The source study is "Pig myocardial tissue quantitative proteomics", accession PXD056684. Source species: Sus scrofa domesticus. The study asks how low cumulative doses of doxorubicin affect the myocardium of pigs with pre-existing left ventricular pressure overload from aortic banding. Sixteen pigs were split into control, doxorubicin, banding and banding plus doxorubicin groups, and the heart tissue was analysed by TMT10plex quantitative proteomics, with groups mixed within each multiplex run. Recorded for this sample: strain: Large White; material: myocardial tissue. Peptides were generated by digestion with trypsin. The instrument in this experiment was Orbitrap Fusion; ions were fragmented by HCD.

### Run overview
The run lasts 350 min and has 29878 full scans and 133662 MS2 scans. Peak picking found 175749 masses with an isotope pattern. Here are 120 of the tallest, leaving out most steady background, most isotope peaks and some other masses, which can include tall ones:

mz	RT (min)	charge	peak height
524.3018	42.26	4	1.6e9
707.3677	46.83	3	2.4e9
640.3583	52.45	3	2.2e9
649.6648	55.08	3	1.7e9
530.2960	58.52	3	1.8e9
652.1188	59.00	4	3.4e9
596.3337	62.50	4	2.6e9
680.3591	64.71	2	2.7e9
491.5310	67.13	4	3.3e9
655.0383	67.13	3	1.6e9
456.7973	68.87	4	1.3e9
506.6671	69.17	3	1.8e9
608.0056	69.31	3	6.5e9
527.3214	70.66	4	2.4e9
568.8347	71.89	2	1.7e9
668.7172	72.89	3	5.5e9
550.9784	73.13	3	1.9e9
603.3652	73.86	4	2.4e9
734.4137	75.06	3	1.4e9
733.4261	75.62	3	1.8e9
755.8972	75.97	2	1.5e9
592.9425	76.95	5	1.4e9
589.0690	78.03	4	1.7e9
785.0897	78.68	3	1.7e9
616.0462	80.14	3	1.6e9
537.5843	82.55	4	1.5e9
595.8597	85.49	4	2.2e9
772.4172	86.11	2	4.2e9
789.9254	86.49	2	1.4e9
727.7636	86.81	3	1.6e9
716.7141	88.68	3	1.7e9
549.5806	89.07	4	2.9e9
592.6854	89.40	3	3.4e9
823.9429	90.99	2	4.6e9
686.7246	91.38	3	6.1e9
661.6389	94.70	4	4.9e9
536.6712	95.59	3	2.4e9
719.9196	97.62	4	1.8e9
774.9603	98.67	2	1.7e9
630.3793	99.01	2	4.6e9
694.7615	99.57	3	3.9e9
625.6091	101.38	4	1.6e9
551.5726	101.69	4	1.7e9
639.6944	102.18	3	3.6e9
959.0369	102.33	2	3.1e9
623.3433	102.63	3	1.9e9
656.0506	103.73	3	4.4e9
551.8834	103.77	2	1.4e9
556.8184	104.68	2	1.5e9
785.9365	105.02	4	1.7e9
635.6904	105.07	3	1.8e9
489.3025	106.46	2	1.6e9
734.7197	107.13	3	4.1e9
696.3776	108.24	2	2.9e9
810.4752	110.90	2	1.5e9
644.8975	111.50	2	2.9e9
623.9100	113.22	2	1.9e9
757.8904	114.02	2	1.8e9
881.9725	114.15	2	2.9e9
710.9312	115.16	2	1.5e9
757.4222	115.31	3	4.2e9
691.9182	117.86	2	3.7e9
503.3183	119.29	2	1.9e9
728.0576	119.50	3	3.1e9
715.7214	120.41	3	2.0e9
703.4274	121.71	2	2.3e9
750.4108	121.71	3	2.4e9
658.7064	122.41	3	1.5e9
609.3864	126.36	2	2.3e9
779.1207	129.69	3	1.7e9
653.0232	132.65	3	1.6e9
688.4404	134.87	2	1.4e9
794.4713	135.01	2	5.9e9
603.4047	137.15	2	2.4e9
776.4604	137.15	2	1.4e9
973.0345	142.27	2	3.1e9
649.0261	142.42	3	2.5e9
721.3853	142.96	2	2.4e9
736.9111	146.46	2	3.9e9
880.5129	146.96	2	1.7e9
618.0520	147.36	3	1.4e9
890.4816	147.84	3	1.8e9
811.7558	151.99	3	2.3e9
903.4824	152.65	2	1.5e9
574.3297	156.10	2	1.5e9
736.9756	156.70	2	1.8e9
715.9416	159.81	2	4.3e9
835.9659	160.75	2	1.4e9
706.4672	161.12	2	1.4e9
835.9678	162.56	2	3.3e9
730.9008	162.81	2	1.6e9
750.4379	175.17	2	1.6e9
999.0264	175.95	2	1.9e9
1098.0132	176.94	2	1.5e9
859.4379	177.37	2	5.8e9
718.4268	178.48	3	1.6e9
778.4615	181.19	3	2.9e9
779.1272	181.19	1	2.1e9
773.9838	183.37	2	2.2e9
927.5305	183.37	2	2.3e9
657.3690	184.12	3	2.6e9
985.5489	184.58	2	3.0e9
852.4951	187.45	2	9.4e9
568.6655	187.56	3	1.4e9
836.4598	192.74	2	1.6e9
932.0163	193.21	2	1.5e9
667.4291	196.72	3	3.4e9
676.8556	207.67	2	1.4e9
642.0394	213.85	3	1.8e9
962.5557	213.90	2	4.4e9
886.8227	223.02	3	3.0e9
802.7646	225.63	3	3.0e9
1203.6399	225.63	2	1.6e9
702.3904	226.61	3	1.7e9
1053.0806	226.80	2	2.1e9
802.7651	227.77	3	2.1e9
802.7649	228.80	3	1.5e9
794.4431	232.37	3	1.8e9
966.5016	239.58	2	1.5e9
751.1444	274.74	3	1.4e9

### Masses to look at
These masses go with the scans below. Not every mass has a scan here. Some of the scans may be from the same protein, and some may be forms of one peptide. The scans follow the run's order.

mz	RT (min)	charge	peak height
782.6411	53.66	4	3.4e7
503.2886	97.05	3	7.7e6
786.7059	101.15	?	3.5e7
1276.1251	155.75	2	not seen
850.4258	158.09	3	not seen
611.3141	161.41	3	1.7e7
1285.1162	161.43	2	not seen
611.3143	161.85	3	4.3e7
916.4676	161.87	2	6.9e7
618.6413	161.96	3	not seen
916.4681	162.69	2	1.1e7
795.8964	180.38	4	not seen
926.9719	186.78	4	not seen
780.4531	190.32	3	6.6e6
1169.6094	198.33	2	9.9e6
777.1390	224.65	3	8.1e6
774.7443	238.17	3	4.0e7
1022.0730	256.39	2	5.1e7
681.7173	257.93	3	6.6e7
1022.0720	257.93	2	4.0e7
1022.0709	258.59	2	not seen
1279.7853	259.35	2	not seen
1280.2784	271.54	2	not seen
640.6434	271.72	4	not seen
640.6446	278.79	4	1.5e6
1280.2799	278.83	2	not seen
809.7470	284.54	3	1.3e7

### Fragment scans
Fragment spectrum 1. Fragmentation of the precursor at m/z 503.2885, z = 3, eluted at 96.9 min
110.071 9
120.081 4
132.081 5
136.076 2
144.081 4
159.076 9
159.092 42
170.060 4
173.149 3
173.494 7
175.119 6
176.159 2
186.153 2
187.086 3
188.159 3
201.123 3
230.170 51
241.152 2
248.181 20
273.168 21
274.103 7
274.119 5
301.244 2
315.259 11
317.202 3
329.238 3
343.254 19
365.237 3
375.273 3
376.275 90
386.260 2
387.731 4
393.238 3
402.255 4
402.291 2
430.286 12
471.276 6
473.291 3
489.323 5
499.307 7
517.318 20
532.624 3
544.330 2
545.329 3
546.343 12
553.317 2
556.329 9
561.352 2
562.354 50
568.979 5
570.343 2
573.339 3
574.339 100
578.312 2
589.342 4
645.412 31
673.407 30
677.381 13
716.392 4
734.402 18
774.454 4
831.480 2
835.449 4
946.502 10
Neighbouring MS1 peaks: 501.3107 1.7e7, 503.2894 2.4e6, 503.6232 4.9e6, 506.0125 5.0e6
Assigned peaks: 159.076 internal TG; 159.092 immonium W; 201.123 internal VT; 230.170 cleaved tag; 273.168 y_2-NH3++; 274.103 internal TGD; 315.259 a_1+; 343.254 b_1+; 376.275 y_1+; 402.291 a_2+; 430.286 b_2+; 489.323 a_3+; 499.307 b_3-H2O+; 517.318 b_3+; 545.329 y_2-NH3+; 546.343 a_4+; 556.329 b_4-H2O+; 562.354 y_2+; 574.339 b_4+; 645.412 a_5+; 673.407 b_5+; 677.381 y_3+; 716.392 y_4-H2O+; 734.402 y_4+; 774.454 b_6+; 831.480 b_7+; 835.449 y_5+; 946.502 b_8+
Leading candidate: [+229.1629]-LSSGVTGDWK[+229.1629] (confidence 99%)

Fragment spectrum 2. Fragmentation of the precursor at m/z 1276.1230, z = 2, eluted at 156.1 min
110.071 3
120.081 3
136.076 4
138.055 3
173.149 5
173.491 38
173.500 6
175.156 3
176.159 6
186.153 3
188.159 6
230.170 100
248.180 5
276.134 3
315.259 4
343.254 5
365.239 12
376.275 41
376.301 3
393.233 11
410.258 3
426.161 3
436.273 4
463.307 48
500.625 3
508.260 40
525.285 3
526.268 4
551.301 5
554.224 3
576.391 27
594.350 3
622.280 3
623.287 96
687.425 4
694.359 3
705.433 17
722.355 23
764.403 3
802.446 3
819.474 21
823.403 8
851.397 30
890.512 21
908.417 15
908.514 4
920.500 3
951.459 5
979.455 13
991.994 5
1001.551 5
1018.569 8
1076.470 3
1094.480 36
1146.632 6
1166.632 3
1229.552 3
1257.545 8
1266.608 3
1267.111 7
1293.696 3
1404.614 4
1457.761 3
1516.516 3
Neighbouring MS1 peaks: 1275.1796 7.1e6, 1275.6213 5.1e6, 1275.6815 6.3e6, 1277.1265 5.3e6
Assigned peaks: 120.081 immonium F; 136.076 immonium Y; 230.170 cleaved tag; 276.134 internal FQ; 365.239 a_1+; 376.275 y_1+; 393.233 b_1+; 463.307 y_2+; 508.260 b_2+; 554.224 internal N[+0.9840]YFQ; 576.391 y_3+; 623.287 b_3+; 687.425 y_4-H2O+; 694.359 a_4+; 705.433 y_4+; 722.355 b_4+; 802.446 y_5-NH3+; 819.474 y_5+; 823.403 a_5+; 851.397 b_5+; 890.512 y_6+; 908.417 b_6+; 951.459 a_7+; 979.455 b_7+; 1001.551 y_7-NH3+; 1018.569 y_7+; 1076.470 b_8-H2O+; 1094.480 b_8+; 1146.632 y_8+; 1229.552 a_9+; 1257.545 b_9+; 1266.608 precursor-H2O++; 1267.111 precursor-NH3++; 1293.696 y_9+; 1404.614 b_10+
Leading candidate: [+229.1629]-YDDVEGAN[+0.9840]YFQQANELSK[+229.1629] via the M+1 peak (confidence 90%)

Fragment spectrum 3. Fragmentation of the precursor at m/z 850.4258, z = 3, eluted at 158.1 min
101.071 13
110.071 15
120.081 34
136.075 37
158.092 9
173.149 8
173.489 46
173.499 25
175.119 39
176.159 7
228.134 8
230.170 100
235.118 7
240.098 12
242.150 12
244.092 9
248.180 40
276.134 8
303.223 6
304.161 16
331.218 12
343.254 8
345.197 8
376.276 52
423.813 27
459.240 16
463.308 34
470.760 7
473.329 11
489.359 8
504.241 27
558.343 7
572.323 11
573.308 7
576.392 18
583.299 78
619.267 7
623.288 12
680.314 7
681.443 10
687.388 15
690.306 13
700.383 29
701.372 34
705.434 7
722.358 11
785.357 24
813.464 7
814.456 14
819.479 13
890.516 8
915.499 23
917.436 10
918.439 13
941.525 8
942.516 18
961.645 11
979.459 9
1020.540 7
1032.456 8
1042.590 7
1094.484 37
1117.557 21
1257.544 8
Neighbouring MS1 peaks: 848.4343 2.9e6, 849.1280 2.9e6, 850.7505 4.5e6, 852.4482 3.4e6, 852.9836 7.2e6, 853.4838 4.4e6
Assigned peaks: 101.071 immonium Q; 120.081 immonium F; 136.075 immonium Y; 230.170 cleaved tag; 376.276 y_1+; 463.308 y_2+; 576.392 y_3+; 623.288 b_3+; 705.434 y_4+; 722.358 b_4+; 819.479 y_5+; 890.516 y_6+; 979.459 b_7+
Leading candidate: [+229.1629]-YDDVEGANYFQQANELSK[+229.1629] (confidence 99%)

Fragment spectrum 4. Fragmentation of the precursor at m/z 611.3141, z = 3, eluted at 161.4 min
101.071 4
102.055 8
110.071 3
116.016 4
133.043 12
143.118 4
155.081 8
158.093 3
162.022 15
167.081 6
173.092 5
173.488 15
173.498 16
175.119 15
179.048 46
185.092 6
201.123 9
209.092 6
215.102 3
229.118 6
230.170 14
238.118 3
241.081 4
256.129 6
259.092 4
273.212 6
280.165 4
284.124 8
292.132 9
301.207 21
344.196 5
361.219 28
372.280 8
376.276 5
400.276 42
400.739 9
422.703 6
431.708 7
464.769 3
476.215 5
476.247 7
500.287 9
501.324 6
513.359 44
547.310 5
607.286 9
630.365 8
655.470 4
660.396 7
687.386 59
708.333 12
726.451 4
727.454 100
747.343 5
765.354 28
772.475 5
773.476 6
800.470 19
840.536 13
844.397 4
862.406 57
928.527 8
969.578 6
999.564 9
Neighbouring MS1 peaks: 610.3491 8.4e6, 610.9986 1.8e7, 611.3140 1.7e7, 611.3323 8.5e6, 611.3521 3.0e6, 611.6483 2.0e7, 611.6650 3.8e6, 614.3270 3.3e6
Assigned peaks: 101.071 immonium Q; 102.055 immonium E; 133.043 immonium C(cam); 179.048 y_1+; 230.170 cleaved tag; 273.212 a_1+; 292.132 y_2+; 301.207 b_1+; 372.280 a_2+; 400.276 b_2+; 476.215 y_4+; 501.324 b_3+; 630.365 b_4+; 687.386 b_5+; 772.475 a_6+; 800.470 b_6+; 928.527 b_7+; 999.564 b_8+
Leading candidate: [+229.1629]-AVTEGIQAVEEPSIC[+57.0215] (confidence 99%)
Likely interfering peptide: [+229.1629]-AVLVDLEPGTMDSVR, 3+, precursor 611.00. Ions: 175.119 y_1+; 361.219 y_3+; 476.247 y_4+; 513.359 b_3+; 607.286 y_5+; 708.333 y_6+; 727.454 b_5+; 765.354 y_7+; 840.536 b_6+; 862.406 y_8+; 969.578 b_7+

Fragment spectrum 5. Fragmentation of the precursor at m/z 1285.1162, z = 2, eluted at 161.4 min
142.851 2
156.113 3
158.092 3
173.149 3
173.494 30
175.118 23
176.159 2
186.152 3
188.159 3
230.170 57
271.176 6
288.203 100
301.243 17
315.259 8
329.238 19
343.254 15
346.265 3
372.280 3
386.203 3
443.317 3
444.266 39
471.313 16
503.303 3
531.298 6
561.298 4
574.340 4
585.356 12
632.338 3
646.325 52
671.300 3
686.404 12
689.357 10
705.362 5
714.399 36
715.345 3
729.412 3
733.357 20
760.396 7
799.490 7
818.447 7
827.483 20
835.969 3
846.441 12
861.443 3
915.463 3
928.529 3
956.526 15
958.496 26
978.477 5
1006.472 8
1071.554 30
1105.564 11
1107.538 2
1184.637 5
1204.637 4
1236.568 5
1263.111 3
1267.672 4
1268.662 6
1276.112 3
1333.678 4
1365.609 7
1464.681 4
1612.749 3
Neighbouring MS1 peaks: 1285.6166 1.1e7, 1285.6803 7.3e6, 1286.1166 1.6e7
Assigned peaks: 158.092 y_1-NH3+; 175.118 y_1+; 230.170 cleaved tag; 271.176 y_2-NH3+; 288.203 y_2+; 301.243 a_1+; 329.238 b_1+; 386.203 y_3-NH3+; 444.266 b_2+; 503.303 a_3+; 531.298 b_3+; 561.298 y_5+; 632.338 y_6+; 646.325 b_4+; 689.357 y_7+; 705.362 a_5+; 715.345 b_5-H2O+; 733.357 b_5+; 760.396 y_8+; 818.447 a_6+; 846.441 b_6+; 861.443 y_9+; 958.496 y_10+; 978.477 a_7+; 1006.472 b_7+; 1105.564 y_11+; 1204.637 y_12+; 1236.568 b_9+; 1276.112 precursor-H2O++; 1333.678 y_13+; 1365.609 b_10+; 1464.681 b_11+
Leading candidate: [+229.1629]-VDSDSLC[+57.0215]TEEVFPTAGAGTDLR (confidence 99%)

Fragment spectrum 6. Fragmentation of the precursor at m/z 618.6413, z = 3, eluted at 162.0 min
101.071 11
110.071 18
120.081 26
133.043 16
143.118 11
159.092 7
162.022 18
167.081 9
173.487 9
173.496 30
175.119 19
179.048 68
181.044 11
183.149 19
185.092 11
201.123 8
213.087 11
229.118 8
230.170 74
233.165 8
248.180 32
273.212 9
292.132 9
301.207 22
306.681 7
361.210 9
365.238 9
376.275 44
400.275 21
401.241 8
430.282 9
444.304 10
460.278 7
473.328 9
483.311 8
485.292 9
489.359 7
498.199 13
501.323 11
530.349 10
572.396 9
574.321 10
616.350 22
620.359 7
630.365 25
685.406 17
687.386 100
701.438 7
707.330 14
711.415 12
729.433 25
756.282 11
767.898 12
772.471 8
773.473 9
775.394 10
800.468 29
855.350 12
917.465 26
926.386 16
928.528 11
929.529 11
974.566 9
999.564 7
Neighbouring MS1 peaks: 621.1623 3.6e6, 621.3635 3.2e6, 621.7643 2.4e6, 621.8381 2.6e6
Against scan 4, the neutral mass is about 21.98 Da heavier. The peaks in common include scan 4's b_3+, b_4+, b_5+, b_6+, b_7+, b_8+, y_1+ and y_2+.
Assigned peaks: 101.071 immonium Q; 133.043 immonium C(cam); 179.048 y_1+; 230.170 cleaved tag; 273.212 a_1+; 292.132 y_2+; 301.207 b_1+; 400.275 b_2+; 473.328 a_3+; 483.311 b_3-H2O+; 501.323 b_3+; 630.365 b_4+; 687.386 b_5+; 756.282 y_6+; 772.471 a_6+; 800.468 b_6+; 855.350 y_7+; 926.386 y_8+; 928.528 b_7+; 929.529 b_7+ isotope; 999.564 b_8+
Leading candidate: [+229.1629]-AVTEGIQAVEEPSIC[+57.0215] + a sodium ion in place of a proton (+21.982 Da) (site open) (confidence 90%)

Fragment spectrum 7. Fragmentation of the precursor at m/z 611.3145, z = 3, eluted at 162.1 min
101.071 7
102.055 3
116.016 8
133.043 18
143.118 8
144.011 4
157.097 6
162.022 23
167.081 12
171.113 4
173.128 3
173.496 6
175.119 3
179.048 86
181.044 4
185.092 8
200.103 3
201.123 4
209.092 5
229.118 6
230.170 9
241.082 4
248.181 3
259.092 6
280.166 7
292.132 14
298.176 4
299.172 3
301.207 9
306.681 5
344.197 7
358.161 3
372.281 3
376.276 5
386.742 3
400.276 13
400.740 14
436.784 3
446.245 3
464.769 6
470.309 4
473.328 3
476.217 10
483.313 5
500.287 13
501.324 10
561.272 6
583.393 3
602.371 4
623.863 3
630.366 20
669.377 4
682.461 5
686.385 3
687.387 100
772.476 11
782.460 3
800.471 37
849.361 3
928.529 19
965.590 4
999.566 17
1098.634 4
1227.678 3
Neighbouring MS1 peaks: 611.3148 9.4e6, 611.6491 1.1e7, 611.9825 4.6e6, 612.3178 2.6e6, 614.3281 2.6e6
Same precursor as scan 4. Recurring here: scan 4's b_4+, b_5+, b_6+, b_7+, b_8+, y_1+, y_2+ and y_4+.
Assigned peaks: 101.071 immonium Q; 102.055 immonium E; 133.043 immonium C(cam); 143.118 internal GI-CO; 157.097 internal PS-CO; 167.081 internal PS-H2O; 171.113 internal GI; 173.128 internal VT-CO; 179.048 y_1+; 185.092 internal PS; 200.103 internal QA; 201.123 internal VT; 229.118 internal VE; 230.170 cleaved tag; 241.082 internal EE-H2O; 259.092 internal EE; 280.166 internal PSI-H2O; 292.132 y_2+; 298.176 internal PSI; 299.172 internal GIQ; 301.207 b_1+; 358.161 internal VEE; 372.281 a_2+; 400.276 b_2+; 473.328 a_3+; 476.217 y_4+; 483.313 b_3-H2O+; 501.324 b_3+; 602.371 a_4+; 630.366 b_4+; 669.377 b_5-H2O+; 687.387 b_5+; 772.476 a_6+; 782.460 b_6-H2O+; 800.471 b_6+; 928.529 b_7+; 999.566 b_8+; 1098.634 b_9+; 1227.678 b_10+
Leading candidate: [+229.1629]-AVTEGIQAVEEPSIC[+57.0215] (confidence 99%)

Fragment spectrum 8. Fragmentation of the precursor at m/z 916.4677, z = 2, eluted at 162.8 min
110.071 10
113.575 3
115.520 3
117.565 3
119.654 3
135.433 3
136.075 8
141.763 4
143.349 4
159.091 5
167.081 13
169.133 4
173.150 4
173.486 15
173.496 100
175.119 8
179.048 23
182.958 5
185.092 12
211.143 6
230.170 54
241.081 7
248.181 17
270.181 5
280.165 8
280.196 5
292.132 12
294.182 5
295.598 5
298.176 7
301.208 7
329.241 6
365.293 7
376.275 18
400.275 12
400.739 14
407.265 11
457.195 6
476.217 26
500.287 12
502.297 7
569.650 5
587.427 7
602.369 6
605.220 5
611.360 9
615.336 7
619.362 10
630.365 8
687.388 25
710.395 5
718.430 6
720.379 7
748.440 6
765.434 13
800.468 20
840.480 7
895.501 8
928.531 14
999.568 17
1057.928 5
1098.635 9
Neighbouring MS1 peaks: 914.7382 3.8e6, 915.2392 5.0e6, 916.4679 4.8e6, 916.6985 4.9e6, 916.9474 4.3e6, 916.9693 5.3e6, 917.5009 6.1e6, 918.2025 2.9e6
Same neutral mass as scan 4, in a different charge state. Shared peaks include scan 4's b_4+, b_5+, b_6+, b_7+, b_8+, y_1+, y_2+ and y_4+.
Assigned peaks: 179.048 y_1+; 230.170 cleaved tag; 280.165 internal PSI-H2O; 292.132 y_2+; 298.176 internal PSI; 301.208 b_1+; 400.275 b_2+; 476.217 y_4+; 602.369 a_4+; 630.365 b_4+; 687.388 b_5+; 800.468 b_6+; 928.531 b_7+; 999.568 b_8+; 1098.635 b_9+
Leading candidate: [+229.1629]-AVTEGIQAVEEPSIC[+57.0215] (confidence 99%)

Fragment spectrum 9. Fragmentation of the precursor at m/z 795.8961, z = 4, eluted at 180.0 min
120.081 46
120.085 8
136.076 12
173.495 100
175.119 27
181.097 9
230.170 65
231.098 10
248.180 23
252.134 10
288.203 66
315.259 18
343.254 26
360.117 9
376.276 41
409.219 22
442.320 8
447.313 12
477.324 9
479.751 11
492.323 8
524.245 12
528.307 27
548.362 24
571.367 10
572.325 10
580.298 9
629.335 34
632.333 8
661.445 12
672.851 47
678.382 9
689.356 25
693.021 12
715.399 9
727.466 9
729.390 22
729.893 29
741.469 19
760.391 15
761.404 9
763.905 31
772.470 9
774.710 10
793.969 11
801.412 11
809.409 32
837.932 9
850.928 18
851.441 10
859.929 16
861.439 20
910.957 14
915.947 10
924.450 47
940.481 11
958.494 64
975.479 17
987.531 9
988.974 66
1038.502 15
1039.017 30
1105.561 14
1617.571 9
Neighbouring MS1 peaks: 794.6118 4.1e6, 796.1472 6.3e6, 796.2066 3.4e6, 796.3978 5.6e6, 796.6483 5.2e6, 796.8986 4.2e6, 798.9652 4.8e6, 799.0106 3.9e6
Compared with scan 5, the neutral mass is about 611.34 Da heavier. Recurring here: that scan's y_1+, y_2+, y_6+, y_7+, y_8+, y_9+, y_10+ and y_11+.
Assigned peaks: 120.081 immonium F; 175.119 y_1+; 230.170 cleaved tag; 231.098 internal TE; 288.203 y_2+; 479.751 y_10++; 528.307 b_7++; 571.367 b_3+; 629.335 b_9++; 632.333 y_6+; 672.851 b_10++; 689.356 y_7+; 729.390 b_11++; 729.893 b_11++ isotope; 760.391 y_8+; 809.409 b_12++; 850.928 b_13-H2O++; 859.929 b_13++; 861.439 y_9+; 915.947 b_14-NH3++; 924.450 b_14++; 940.481 y_10-H2O+; 958.494 y_10+; 988.974 b_15++; 1038.502 b_16++; 1105.561 y_11+
Leading candidate: [+229.1629]-DLLNRVDSDSLC[+57.0215]TEEVFPTAGAGTDLR (confidence 98%)

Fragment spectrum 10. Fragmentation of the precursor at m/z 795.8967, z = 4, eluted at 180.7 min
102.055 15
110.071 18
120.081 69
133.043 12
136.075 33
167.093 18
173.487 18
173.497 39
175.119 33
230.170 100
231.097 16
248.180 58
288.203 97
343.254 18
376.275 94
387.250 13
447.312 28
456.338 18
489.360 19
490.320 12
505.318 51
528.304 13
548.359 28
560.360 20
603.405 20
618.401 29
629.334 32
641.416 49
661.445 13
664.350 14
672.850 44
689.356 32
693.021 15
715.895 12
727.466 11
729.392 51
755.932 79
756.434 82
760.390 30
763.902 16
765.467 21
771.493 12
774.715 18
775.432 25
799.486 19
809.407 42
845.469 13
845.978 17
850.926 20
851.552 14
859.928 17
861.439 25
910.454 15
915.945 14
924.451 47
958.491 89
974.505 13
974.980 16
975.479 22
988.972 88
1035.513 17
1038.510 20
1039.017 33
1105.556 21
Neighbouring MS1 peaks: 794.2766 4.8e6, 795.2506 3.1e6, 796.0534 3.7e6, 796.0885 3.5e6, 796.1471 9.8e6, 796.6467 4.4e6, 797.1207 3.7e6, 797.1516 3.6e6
The same precursor as scan 9. The peaks in common include that scan's b_16++, y_1+, y_2+, y_7+, y_8+, y_9+, y_10+ and y_11+.
Assigned peaks: 102.055 immonium E; 120.081 immonium F; 133.043 immonium C(cam); 175.119 y_1+; 230.170 cleaved tag; 288.203 y_2+; 528.304 b_7++; 629.334 b_9++; 672.850 b_10++; 689.356 y_7+; 729.392 b_11++; 760.390 y_8+; 809.407 b_12++; 850.926 b_13-H2O++; 859.928 b_13++; 861.439 y_9+; 915.945 b_14-NH3++; 924.451 b_14++; 958.491 y_10+; 988.972 b_15++; 1038.510 b_16++; 1039.017 b_16++ isotope; 1105.556 y_11+
Leading candidate: [+229.1629]-DLLNRVDSDSLC[+57.0215]TEEVFPTAGAGTDLR (confidence 98%)

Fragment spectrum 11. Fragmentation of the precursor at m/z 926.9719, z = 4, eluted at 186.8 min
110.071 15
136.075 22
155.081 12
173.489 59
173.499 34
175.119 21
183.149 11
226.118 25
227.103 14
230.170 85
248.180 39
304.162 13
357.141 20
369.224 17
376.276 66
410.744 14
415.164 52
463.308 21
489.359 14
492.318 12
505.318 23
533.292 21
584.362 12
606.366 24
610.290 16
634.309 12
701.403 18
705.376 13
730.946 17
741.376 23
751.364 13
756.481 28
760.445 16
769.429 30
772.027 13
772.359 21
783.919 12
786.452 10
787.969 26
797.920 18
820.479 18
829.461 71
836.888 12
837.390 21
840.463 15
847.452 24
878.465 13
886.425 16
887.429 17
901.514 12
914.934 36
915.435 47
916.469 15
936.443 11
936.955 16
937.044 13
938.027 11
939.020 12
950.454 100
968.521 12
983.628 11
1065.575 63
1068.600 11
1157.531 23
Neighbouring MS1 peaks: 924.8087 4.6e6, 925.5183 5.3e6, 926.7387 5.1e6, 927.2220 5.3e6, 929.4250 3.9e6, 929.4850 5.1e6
Assigned peaks: 110.071 immonium H; 136.075 immonium Y; 226.118 internal GAP; 230.170 cleaved tag; 376.276 y_1+; 415.164 internal PMAD; 505.318 y_2+; 533.292 y_8++; 606.366 y_3+; 610.290 b_14+++; 769.429 y_4+; 772.027 b_19+++; 772.359 b_19+++ isotope; 836.888 b_12++; 837.390 b_12++ isotope; 840.463 y_5+; 878.465 b_5+; 886.425 b_13++; 914.934 b_14++; 915.435 b_14++ isotope; 950.454 b_15++; 968.521 y_7+; 1065.575 y_8+; 1157.531 b_19++
Leading candidate: [+229.1629]-DC[+57.0215]FIIYQGHHGDVGAPMADVILPGAAYTEK[+229.1629] via the M+1 peak (confidence 90%)

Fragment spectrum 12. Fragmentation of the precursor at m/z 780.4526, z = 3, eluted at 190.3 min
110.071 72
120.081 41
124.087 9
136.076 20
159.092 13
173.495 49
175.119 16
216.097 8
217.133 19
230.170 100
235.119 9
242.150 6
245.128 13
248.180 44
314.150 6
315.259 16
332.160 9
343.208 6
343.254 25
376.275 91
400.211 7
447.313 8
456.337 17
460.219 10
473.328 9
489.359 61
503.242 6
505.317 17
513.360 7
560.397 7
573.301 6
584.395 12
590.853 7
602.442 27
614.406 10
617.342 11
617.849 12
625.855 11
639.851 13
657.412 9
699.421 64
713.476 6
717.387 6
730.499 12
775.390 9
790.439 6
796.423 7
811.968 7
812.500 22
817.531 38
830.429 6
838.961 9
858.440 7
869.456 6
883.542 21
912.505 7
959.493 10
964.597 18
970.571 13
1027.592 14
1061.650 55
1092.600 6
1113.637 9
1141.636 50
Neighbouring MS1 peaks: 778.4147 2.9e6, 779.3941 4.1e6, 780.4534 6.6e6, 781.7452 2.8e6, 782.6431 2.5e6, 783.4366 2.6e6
Assigned peaks: 110.071 immonium H; 120.081 immonium F; 216.097 internal SQ; 217.133 internal PF-CO; 230.170 cleaved tag; 235.119 internal HP; 242.150 internal LQ; 245.128 internal PF; 314.150 internal PFS-H2O; 315.259 a_1+; 332.160 internal PFS; 343.254 b_1+; 376.275 y_1+; 456.337 b_2+; 460.219 internal PFSQ; 489.359 y_2+; 573.301 internal PFSQI; 584.395 b_3+; 590.853 y_8-H2O++; 602.442 y_3+; 639.851 b_10++; 699.421 b_4+; 713.476 y_4-NH3+; 730.499 y_4+; 796.423 b_13-H2O++; 811.968 y_13-H2O++; 812.500 b_5+; 817.531 y_5+; 869.456 b_14++; 883.542 b_6+; 964.597 y_6+; 970.571 b_7+; 1027.592 b_8+; 1061.650 y_7+; 1113.637 a_9+; 1141.636 b_9+
Leading candidate: [+229.1629]-ILQDIASGNHPFSQILK[+229.1629] (confidence 99%)

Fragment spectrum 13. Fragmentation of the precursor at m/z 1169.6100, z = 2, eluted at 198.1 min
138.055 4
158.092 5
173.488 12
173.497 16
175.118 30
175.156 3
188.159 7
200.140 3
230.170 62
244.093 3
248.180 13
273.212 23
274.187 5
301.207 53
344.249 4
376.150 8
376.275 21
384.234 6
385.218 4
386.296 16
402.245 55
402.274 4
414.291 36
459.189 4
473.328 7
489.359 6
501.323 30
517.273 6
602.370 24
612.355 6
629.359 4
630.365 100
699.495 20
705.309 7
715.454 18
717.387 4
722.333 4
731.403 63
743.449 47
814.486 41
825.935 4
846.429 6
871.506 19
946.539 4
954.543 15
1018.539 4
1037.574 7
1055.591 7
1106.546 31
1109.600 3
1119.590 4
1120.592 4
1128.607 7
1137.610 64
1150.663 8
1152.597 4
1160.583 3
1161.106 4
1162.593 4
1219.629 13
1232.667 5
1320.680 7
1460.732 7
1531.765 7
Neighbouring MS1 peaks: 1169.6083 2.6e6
Assigned peaks: 158.092 y_1-NH3+; 175.118 y_1+; 230.170 cleaved tag; 244.093 internal DQ; 273.212 a_1+; 274.187 y_2+; 301.207 b_1+; 376.150 internal PYD; 384.234 y_3-H2O+; 385.218 y_3-NH3+; 386.296 a_2+; 402.245 y_3+; 414.291 b_2+; 473.328 a_3+; 501.323 b_3+; 517.273 y_4+; 602.370 a_4+; 612.355 b_4-H2O+; 630.365 b_4+; 705.309 internal PYDTLD; 715.454 a_5+; 731.403 y_6+; 743.449 b_5+; 814.486 b_6+; 846.429 y_7+; 871.506 b_7+; 954.543 b_8-CH4SO+; 1018.539 b_8+; 1055.591 b_9-CH4SO+; 1106.546 y_9+; 1119.590 b_9+; 1120.592 b_9+ isotope; 1137.610 precursor-CH4SO++; 1161.106 precursor-NH3++; 1219.629 y_10+; 1232.667 b_10+; 1320.680 y_11+; 1460.732 y_13-CH4SO+; 1531.765 y_14-CH4SO+
Leading candidate: [+229.1629]-ALSEIAGM[+15.9949]TLPYDTLDQVR (confidence 50%); [+229.1629]-ALSEIAGM[+15.9949]TLPYDLTDQVR (confidence 50%)
Two adjacent residues could be the other way round.

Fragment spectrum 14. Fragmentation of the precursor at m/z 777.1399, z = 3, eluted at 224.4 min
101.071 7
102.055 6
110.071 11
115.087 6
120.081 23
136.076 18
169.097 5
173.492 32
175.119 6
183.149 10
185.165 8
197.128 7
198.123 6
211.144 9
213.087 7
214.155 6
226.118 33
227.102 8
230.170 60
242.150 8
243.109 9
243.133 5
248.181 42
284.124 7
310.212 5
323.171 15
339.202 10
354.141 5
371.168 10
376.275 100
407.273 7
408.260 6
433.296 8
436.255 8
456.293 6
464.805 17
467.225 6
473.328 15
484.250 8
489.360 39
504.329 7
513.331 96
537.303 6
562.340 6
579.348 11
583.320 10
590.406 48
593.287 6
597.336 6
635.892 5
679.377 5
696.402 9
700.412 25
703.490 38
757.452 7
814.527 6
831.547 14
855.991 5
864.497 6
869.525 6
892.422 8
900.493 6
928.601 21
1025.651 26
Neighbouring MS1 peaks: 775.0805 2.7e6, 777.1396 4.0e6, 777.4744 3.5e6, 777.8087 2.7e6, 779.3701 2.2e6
Assigned peaks: 101.071 immonium Q; 183.149 internal PL-CO; 185.165 a_2+; 197.128 internal VP; 198.123 internal PQ-CO; 211.144 internal PL; 213.087 internal DP; 214.155 internal QL-CO; 226.118 internal PQ; 230.170 cleaved tag; 242.150 internal QL; 243.109 internal NQ; 284.124 internal ADP; 310.212 internal PLV; 323.171 internal PPQ; 339.202 internal PQL; 371.168 internal NQQ; 376.275 y_1+; 407.273 y_5-H2O++; 436.255 internal PPQL; 456.293 y_6-NH3++; 464.805 y_6++; 484.250 internal NQQL; 489.360 y_2+; 504.329 y_7-H2O++; 513.331 y_7++; 537.303 internal PPQLT; 583.320 b_5+; 590.406 y_3+; 679.377 b_6-NH3+; 696.402 b_6+; 703.490 y_4+; 814.527 y_5-NH3+; 831.547 y_5+; 928.601 y_6+; 1025.651 y_7+
Leading candidate: LVNQQLLADPLVPPQLTIK[+229.1629] (confidence 99%)

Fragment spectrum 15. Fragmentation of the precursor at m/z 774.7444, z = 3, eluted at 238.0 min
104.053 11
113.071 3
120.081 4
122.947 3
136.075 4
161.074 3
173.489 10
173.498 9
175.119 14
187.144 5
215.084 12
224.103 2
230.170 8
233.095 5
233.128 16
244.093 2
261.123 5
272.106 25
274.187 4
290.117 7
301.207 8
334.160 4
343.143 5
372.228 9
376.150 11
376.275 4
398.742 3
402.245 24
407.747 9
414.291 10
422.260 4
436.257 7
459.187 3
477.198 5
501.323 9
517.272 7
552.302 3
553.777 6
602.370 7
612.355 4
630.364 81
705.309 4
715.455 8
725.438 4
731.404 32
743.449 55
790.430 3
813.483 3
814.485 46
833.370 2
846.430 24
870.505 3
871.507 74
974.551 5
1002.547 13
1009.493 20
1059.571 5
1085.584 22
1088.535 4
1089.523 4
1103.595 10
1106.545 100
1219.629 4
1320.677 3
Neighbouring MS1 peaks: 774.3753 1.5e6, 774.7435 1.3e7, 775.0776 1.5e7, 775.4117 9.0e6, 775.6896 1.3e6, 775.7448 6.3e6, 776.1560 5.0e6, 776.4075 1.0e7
Assigned peaks: 104.053 immonium M; 136.075 immonium Y; 175.119 y_1+; 215.084 internal MT-H2O; 230.170 cleaved tag; 233.095 internal MT; 233.128 internal PY-CO; 244.093 internal DQ; 261.123 internal PY; 272.106 internal GMT-H2O; 274.187 y_2+; 290.117 internal GMT; 301.207 b_1+; 376.150 internal PYD; 402.245 y_3+; 414.291 b_2+; 477.198 internal PYDT; 501.323 b_3+; 517.272 y_4+; 553.777 y_9++; 602.370 a_4+; 612.355 b_4-H2O+; 630.364 b_4+; 705.309 internal PYDTLD; 715.455 a_5+; 725.438 b_5-H2O+; 731.404 y_6+; 743.449 b_5+; 814.485 b_6+; 846.430 y_7+; 871.507 b_7+; 974.551 a_8+; 1002.547 b_8+; 1009.493 y_8+; 1085.584 b_9-H2O+; 1088.535 y_9-H2O+; 1089.523 y_9-NH3+; 1103.595 b_9+; 1106.545 y_9+; 1219.629 y_10+; 1320.677 y_11+
Leading candidate: [+229.1629]-ALSEIAGMTLPYDTLDQVR (confidence 65%); [+229.1629]-ALSEIAGMTLPYDLTDQVR (confidence 30%)
Two adjacent residues could be the other way round.

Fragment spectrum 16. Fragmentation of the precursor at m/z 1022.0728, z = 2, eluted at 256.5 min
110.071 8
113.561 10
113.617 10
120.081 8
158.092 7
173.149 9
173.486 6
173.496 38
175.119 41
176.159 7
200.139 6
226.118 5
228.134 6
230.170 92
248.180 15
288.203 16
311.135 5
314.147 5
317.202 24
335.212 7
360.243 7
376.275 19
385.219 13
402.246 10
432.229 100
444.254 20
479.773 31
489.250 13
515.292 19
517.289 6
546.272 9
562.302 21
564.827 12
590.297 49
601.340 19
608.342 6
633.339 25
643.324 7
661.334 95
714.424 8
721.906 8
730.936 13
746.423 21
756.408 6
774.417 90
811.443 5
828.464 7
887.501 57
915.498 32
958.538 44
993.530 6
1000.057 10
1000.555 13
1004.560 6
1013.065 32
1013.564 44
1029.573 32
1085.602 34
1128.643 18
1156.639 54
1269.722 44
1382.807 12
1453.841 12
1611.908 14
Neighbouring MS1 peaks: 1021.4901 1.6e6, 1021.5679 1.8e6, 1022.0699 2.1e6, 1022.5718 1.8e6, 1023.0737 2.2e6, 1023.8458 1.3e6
Assigned peaks: 158.092 y_1-NH3+; 175.119 y_1+; 200.139 internal NI-CO; 228.134 internal NI; 230.170 cleaved tag; 288.203 y_2+; 314.147 internal AQN; 317.202 b_1+; 385.219 y_3-NH3+; 402.246 y_3+; 432.229 b_2+; 489.250 b_3+; 562.302 a_4+; 590.297 b_4+; 601.340 y_5+; 633.339 a_5+; 643.324 b_5-H2O+; 661.334 b_5+; 714.424 y_6+; 746.423 a_6+; 756.408 b_6-H2O+; 774.417 b_6+; 811.443 y_7-NH3+; 828.464 y_7+; 887.501 b_7+; 915.498 y_8+; 958.538 b_8+; 1013.065 precursor-H2O++; 1013.564 precursor-NH3++; 1029.573 b_9+; 1085.602 y_10+; 1128.643 b_10+; 1156.639 y_11+; 1269.722 y_12+; 1382.807 y_13+; 1453.841 y_14+; 1611.908 y_16+
Leading candidate: [+229.1629]-SDGTAILAAVSNIAQNIR (confidence 99%)

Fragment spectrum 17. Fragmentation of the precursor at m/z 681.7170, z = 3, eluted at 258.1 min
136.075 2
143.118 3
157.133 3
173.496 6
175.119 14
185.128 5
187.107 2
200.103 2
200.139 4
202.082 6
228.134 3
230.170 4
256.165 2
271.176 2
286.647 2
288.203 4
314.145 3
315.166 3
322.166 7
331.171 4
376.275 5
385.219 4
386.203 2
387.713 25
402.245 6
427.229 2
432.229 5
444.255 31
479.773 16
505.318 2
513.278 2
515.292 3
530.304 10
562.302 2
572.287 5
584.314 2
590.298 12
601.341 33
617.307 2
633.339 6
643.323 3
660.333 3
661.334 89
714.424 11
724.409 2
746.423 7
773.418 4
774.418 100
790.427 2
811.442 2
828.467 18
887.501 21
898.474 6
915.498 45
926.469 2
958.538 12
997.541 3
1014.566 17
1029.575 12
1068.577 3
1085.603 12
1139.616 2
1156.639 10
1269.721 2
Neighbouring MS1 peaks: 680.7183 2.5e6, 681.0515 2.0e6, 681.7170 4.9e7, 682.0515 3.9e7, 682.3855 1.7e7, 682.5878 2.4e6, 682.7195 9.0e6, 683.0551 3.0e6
The same neutral mass as scan 16, in a different charge state, but 2 min later. Recurring here: scan 16's y_3+, y_5+, y_6+, y_7+, y_8+, y_10+, y_11+ and y_12+.
Assigned peaks: 157.133 internal AI-CO; 175.119 y_1+; 185.128 internal AI; 187.107 internal VS; 200.103 internal AQ; 200.139 internal NI-CO; 202.082 internal SN; 228.134 internal NI; 230.170 cleaved tag; 256.165 internal LAA; 271.176 y_2-NH3+; 288.203 y_2+; 314.145 internal AQN; 315.166 internal SNI; 385.219 y_3-NH3+; 386.203 internal SNIA; 402.245 y_3+; 427.229 internal NIAQ; 432.229 b_2+; 513.278 y_4-NH3+; 530.304 y_4+; 562.302 a_4+; 572.287 b_4-H2O+; 584.314 y_5-NH3+; 590.298 b_4+; 601.341 y_5+; 633.339 a_5+; 643.323 b_5-H2O+; 661.334 b_5+; 714.424 y_6+; 746.423 a_6+; 774.418 b_6+; 811.442 y_7-NH3+; 828.467 y_7+; 887.501 b_7+; 898.474 y_8-NH3+; 915.498 y_8+; 958.538 b_8+; 997.541 y_9-NH3+; 1014.566 y_9+; 1029.575 b_9+; 1068.577 y_10-NH3+; 1085.603 y_10+; 1139.616 y_11-NH3+; 1156.639 y_11+; 1269.721 y_12+
Leading candidate: [+229.1629]-SDGTAILAAVSNIAQNIR (confidence 99%)

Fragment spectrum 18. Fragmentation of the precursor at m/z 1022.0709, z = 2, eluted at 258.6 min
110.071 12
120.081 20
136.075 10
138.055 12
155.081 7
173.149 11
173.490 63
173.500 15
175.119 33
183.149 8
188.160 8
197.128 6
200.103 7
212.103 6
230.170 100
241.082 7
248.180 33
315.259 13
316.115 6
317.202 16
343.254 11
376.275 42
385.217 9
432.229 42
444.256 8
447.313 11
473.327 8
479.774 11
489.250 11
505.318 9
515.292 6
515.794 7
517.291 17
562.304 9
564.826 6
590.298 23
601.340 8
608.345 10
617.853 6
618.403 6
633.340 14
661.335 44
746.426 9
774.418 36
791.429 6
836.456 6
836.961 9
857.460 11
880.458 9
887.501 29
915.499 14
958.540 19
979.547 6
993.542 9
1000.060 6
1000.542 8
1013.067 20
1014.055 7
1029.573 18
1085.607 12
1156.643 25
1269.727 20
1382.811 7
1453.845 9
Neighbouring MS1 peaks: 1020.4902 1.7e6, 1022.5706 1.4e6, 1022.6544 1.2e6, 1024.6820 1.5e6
The same neutral mass as scan 17, at another charge and at about the same time. The peaks in common include scan 17's b_8+, b_9+, y_1+, y_5+, y_8+, y_10+, y_11+ and y_12+.
Assigned peaks: 175.119 y_1+; 230.170 cleaved tag; 317.202 b_1+; 385.217 y_3-NH3+; 432.229 b_2+; 489.250 b_3+; 562.304 a_4+; 590.298 b_4+; 601.340 y_5+; 633.340 a_5+; 661.335 b_5+; 746.426 a_6+; 774.418 b_6+; 887.501 b_7+; 915.499 y_8+; 958.540 b_8+; 1013.067 precursor-H2O++; 1029.573 b_9+; 1085.607 y_10+; 1156.643 y_11+; 1269.727 y_12+; 1382.811 y_13+; 1453.845 y_14+
Leading candidate: [+229.1629]-SDGTAILAAVSNIAQNIR (confidence 99%)

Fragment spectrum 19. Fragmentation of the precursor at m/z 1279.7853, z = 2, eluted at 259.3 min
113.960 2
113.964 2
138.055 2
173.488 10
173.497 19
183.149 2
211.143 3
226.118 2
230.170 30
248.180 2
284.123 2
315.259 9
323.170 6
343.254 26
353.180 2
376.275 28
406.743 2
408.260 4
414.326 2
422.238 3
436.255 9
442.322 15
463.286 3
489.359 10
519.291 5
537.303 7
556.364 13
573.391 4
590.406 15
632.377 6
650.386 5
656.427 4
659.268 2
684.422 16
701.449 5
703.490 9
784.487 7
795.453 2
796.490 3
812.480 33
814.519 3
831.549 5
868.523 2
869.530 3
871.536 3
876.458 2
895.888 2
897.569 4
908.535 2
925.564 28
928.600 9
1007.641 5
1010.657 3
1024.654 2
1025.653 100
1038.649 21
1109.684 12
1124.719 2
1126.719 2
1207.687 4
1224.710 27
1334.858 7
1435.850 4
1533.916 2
Compared with scan 14, the neutral mass is about 229.16 Da heavier. Recurring here: that scan's y_1+, y_2+, y_3+, y_4+, y_5+, y_6+ and y_7+. Moved by the same mass: scan 14's b_5+ to 812.480, b_6+ to 925.564.
Assigned peaks: 183.149 internal PL-CO; 211.143 internal PL; 226.118 internal PQ; 230.170 cleaved tag; 284.123 internal ADP; 315.259 a_1+; 323.170 internal PPQ; 343.254 b_1+; 376.275 y_1+; 414.326 a_2+; 422.238 internal VPPQ; 436.255 internal PPQL; 442.322 b_2+; 489.359 y_2+; 537.303 internal PPQLT; 556.364 b_3+; 590.406 y_3+; 632.377 internal PLVPPQ; 650.386 internal PPQLTI; 656.427 a_4+; 684.422 b_4+; 703.490 y_4+; 784.487 a_5+; 795.453 b_5-NH3+; 812.480 b_5+; 814.519 y_5-NH3+; 831.549 y_5+; 897.569 a_6+; 908.535 b_6-NH3+; 925.564 b_6+; 928.600 y_6+; 1007.641 y_7-H2O+; 1010.657 a_7+; 1025.653 y_7+; 1038.649 b_7+; 1109.684 b_8+; 1124.719 y_8+; 1207.687 b_9-NH3+; 1224.710 b_9+; 1334.858 y_10+; 1533.916 b_12+
Leading candidate: [+229.1629]-LVNQQLLADPLVPPQLTIK[+229.1629] (confidence 99%)

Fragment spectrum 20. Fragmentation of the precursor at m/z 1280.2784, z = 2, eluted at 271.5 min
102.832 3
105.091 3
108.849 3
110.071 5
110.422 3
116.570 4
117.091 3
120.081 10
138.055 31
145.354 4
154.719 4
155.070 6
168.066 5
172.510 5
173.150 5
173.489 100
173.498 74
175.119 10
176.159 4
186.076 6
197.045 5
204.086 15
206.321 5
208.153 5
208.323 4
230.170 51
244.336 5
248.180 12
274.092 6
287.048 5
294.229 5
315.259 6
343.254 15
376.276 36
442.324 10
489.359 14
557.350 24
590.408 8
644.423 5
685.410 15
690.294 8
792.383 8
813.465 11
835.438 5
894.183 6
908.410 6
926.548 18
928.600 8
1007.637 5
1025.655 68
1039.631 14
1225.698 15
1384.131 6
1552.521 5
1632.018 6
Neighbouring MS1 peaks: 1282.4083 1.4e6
Relative to scan 19, the neutral mass is about 0.99 Da heavier. Recurring here: scan 19's b_1+, b_2+, y_1+, y_2+, y_3+, y_6+ and y_7+. Moved by the same mass: scan 19's b_3+ to 557.350, b_4+ to 685.410, b_5+ to 813.465, b_6+ to 926.548, b_7+ to 1039.631.
Assigned peaks: 230.170 cleaved tag; 315.259 a_1+; 343.254 b_1+; 376.276 y_1+; 442.324 b_2+; 489.359 y_2+; 557.350 b_3+; 590.408 y_3+; 685.410 b_4+; 813.465 b_5+; 926.548 b_6+; 928.600 y_6+; 1007.637 y_7-H2O+; 1025.655 y_7+; 1039.631 b_7+; 1225.698 b_9+
Leading candidate: [+229.1629]-LVN[+0.9840]QQLLADPLVPPQLTIK[+229.1629] (confidence 99%)

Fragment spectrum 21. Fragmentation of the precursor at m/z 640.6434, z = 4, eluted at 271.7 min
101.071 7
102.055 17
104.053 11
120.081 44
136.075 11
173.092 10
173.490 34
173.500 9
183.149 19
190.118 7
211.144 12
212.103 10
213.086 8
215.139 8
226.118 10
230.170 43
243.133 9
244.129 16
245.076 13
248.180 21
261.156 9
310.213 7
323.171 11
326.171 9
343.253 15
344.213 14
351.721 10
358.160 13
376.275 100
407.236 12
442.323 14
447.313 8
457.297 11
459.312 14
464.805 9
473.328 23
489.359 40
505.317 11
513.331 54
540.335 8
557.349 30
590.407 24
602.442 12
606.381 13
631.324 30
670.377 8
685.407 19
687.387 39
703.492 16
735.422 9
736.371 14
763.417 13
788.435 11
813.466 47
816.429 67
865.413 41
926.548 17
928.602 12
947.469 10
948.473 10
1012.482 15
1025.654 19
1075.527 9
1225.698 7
The same neutral mass as scan 20, in a different charge state and at about the same time. The peaks in common include scan 20's b_5+, b_6+, b_9+, y_1+, y_2+, y_3+, y_6+ and y_7+.
Assigned peaks: 101.071 immonium Q; 230.170 cleaved tag; 310.213 internal PLV; 323.171 internal PPQ; 326.171 internal DPL; 343.253 b_1+; 376.275 y_1+; 442.323 b_2+; 464.805 y_6++; 489.359 y_2+; 513.331 y_7++; 557.349 b_3+; 590.407 y_3+; 685.407 b_4+; 703.492 y_4+; 813.466 b_5+; 926.548 b_6+; 928.602 y_6+; 1025.654 y_7+; 1225.698 b_9+
Leading candidate: [+229.1629]-LVN[+0.9840]QQLLADPLVPPQLTIK[+229.1629] (confidence 98%)

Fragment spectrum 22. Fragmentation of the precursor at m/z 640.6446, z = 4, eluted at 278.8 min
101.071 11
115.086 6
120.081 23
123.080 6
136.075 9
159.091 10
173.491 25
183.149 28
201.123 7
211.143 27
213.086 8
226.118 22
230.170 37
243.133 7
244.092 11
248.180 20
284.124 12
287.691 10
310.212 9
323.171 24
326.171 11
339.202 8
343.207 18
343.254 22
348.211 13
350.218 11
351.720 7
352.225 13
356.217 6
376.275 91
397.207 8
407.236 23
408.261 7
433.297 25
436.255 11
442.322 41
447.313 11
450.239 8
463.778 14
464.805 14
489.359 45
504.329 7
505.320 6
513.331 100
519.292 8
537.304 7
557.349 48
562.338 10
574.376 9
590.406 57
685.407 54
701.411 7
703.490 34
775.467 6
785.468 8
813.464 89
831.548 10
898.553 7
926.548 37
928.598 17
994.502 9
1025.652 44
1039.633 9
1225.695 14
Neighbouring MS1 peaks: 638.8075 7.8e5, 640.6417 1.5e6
The same precursor as scan 21, but 7 min later. Recurring here: that scan's y_1+, y_2+, y_3+, y_4+, y_6+, y_6++, y_7+ and y_7++.
Assigned peaks: 101.071 immonium Q; 183.149 internal PL-CO; 211.143 internal PL; 213.086 internal DP; 226.118 internal PQ; 230.170 cleaved tag; 244.092 internal N[+0.9840]Q; 284.124 internal ADP; 310.212 internal PLV; 323.171 internal PPQ; 326.171 internal DPL; 339.202 internal PQL; 343.254 b_1+; 376.275 y_1+; 397.207 internal LADP; 436.255 internal PPQL; 442.322 b_2+; 464.805 y_6++; 489.359 y_2+; 504.329 y_7-H2O++; 513.331 y_7++; 537.304 internal PPQLT; 557.349 b_3+; 590.406 y_3+; 685.407 b_4+; 703.490 y_4+; 785.468 a_5+; 813.464 b_5+; 831.548 y_5+; 898.553 a_6+; 926.548 b_6+; 928.598 y_6+; 1025.652 y_7+; 1039.633 b_7+; 1225.695 b_9+
Leading candidate: [+229.1629]-LVN[+0.9840]QQLLADPLVPPQLTIK[+229.1629] (confidence 98%)

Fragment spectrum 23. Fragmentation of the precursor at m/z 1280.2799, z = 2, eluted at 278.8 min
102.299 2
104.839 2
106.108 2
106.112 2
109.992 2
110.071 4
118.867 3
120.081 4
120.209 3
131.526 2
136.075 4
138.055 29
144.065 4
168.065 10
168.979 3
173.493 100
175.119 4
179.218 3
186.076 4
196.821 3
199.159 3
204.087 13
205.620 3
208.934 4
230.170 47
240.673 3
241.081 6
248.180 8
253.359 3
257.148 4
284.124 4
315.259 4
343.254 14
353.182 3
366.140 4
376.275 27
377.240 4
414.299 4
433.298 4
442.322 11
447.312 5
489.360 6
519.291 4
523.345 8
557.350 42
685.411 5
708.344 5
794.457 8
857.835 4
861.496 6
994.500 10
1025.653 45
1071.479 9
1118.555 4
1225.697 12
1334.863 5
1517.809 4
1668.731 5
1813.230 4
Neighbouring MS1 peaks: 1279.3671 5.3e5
The same neutral mass as scan 21, in a different charge state, but 7 min later. The peaks in common include that scan's b_1+, b_2+, b_3+, b_4+, b_9+, y_1+, y_2+ and y_7+.
Assigned peaks: 230.170 cleaved tag; 284.124 internal ADP; 315.259 a_1+; 343.254 b_1+; 376.275 y_1+; 442.322 b_2+; 489.360 y_2+; 557.350 b_3+; 685.411 b_4+; 1025.653 y_7+; 1225.697 b_9+; 1334.863 y_10+
Leading candidate: [+229.1629]-LVN[+0.9840]QQLLADPLVPPQLTIK[+229.1629] (confidence 80%); another sequence or form (confidence 20%)

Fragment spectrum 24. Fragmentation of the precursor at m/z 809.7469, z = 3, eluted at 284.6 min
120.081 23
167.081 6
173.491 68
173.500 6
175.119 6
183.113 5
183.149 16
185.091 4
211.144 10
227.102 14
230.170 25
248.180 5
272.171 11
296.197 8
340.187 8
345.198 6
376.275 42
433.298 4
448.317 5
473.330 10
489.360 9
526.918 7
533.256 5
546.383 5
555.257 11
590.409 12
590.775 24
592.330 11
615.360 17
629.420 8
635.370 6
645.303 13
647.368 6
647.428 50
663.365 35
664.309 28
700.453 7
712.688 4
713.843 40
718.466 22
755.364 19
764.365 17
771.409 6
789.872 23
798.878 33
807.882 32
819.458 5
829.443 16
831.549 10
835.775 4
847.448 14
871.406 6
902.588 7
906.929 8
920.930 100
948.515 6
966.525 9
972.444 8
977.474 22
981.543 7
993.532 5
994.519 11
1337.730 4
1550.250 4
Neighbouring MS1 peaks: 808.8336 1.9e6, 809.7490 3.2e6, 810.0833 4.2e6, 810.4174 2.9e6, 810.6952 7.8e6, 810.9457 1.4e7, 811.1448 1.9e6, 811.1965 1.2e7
Assigned peaks: nothing assigned
Leading candidate: no reliable match

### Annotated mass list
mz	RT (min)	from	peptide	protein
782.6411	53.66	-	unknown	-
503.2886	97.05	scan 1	[+229.1629]-LSSGVTGDWK[+229.1629]	NDUFS1
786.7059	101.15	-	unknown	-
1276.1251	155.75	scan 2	[+229.1629]-YDDVEGAN[+0.9840]YFQQANELSK[+229.1629] via the M+1 peak	NDUFS1
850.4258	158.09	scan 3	[+229.1629]-YDDVEGANYFQQANELSK[+229.1629]	NDUFS1
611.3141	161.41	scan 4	[+229.1629]-AVTEGIQAVEEPSIC[+57.0215]	NDUFS1
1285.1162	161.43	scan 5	[+229.1629]-VDSDSLC[+57.0215]TEEVFPTAGAGTDLR	NDUFS1
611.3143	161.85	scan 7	[+229.1629]-AVTEGIQAVEEPSIC[+57.0215]	NDUFS1
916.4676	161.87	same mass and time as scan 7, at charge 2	[+229.1629]-AVTEGIQAVEEPSIC[+57.0215]	NDUFS1
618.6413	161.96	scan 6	[+229.1629]-AVTEGIQAVEEPSIC[+57.0215] + a sodium ion in place of a proton (+21.982 Da) (site open)	NDUFS1
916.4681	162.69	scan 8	[+229.1629]-AVTEGIQAVEEPSIC[+57.0215]	NDUFS1
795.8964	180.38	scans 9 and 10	[+229.1629]-DLLNRVDSDSLC[+57.0215]TEEVFPTAGAGTDLR	NDUFS1
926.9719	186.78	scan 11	[+229.1629]-DC[+57.0215]FIIYQGHHGDVGAPMADVILPGAAYTEK[+229.1629] via the M+1 peak	NDUFS1
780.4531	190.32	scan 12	[+229.1629]-ILQDIASGNHPFSQILK[+229.1629]	NDUFS1
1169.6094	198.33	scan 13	[+229.1629]-ALSEIAGM[+15.9949]TLPYDTLDQVR (uncertain)	NDUFS1, if the peptide is right
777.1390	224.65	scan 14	LVNQQLLADPLVPPQLTIK[+229.1629]	NDUFS1
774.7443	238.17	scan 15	[+229.1629]-ALSEIAGMTLPYDTLDQVR (uncertain)	NDUFS1, if the peptide is right
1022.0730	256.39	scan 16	[+229.1629]-SDGTAILAAVSNIAQNIR	NDUFS1
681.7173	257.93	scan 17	[+229.1629]-SDGTAILAAVSNIAQNIR	NDUFS1
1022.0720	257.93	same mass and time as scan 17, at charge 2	[+229.1629]-SDGTAILAAVSNIAQNIR	NDUFS1
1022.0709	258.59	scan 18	[+229.1629]-SDGTAILAAVSNIAQNIR	NDUFS1
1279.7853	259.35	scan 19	[+229.1629]-LVNQQLLADPLVPPQLTIK[+229.1629]	NDUFS1
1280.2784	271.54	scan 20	[+229.1629]-LVN[+0.9840]QQLLADPLVPPQLTIK[+229.1629]	NDUFS1
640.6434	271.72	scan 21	[+229.1629]-LVN[+0.9840]QQLLADPLVPPQLTIK[+229.1629]	NDUFS1
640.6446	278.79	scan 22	[+229.1629]-LVN[+0.9840]QQLLADPLVPPQLTIK[+229.1629]	NDUFS1
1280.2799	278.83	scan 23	[+229.1629]-LVN[+0.9840]QQLLADPLVPPQLTIK[+229.1629] (uncertain)	NDUFS1, if the peptide is right
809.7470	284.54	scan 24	unknown	-

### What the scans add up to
- Scans 1, 2, 3, 4, 5, 6, 7, 8, 9, 10, 11, 12, 14, 16, 17, 18, 19, 20, 21 and 22: 9 peptides of NADH-ubiquinone oxidoreductase 75 kDa subunit, mitochondrial (NDUFS1, A0A8D1AAL8). These scans cover residues 378-404, 473-489, 506-533, 585-614, 678-714 and 735-749 of its 749 residues. Scans 13, 15 and 23 may belong here too.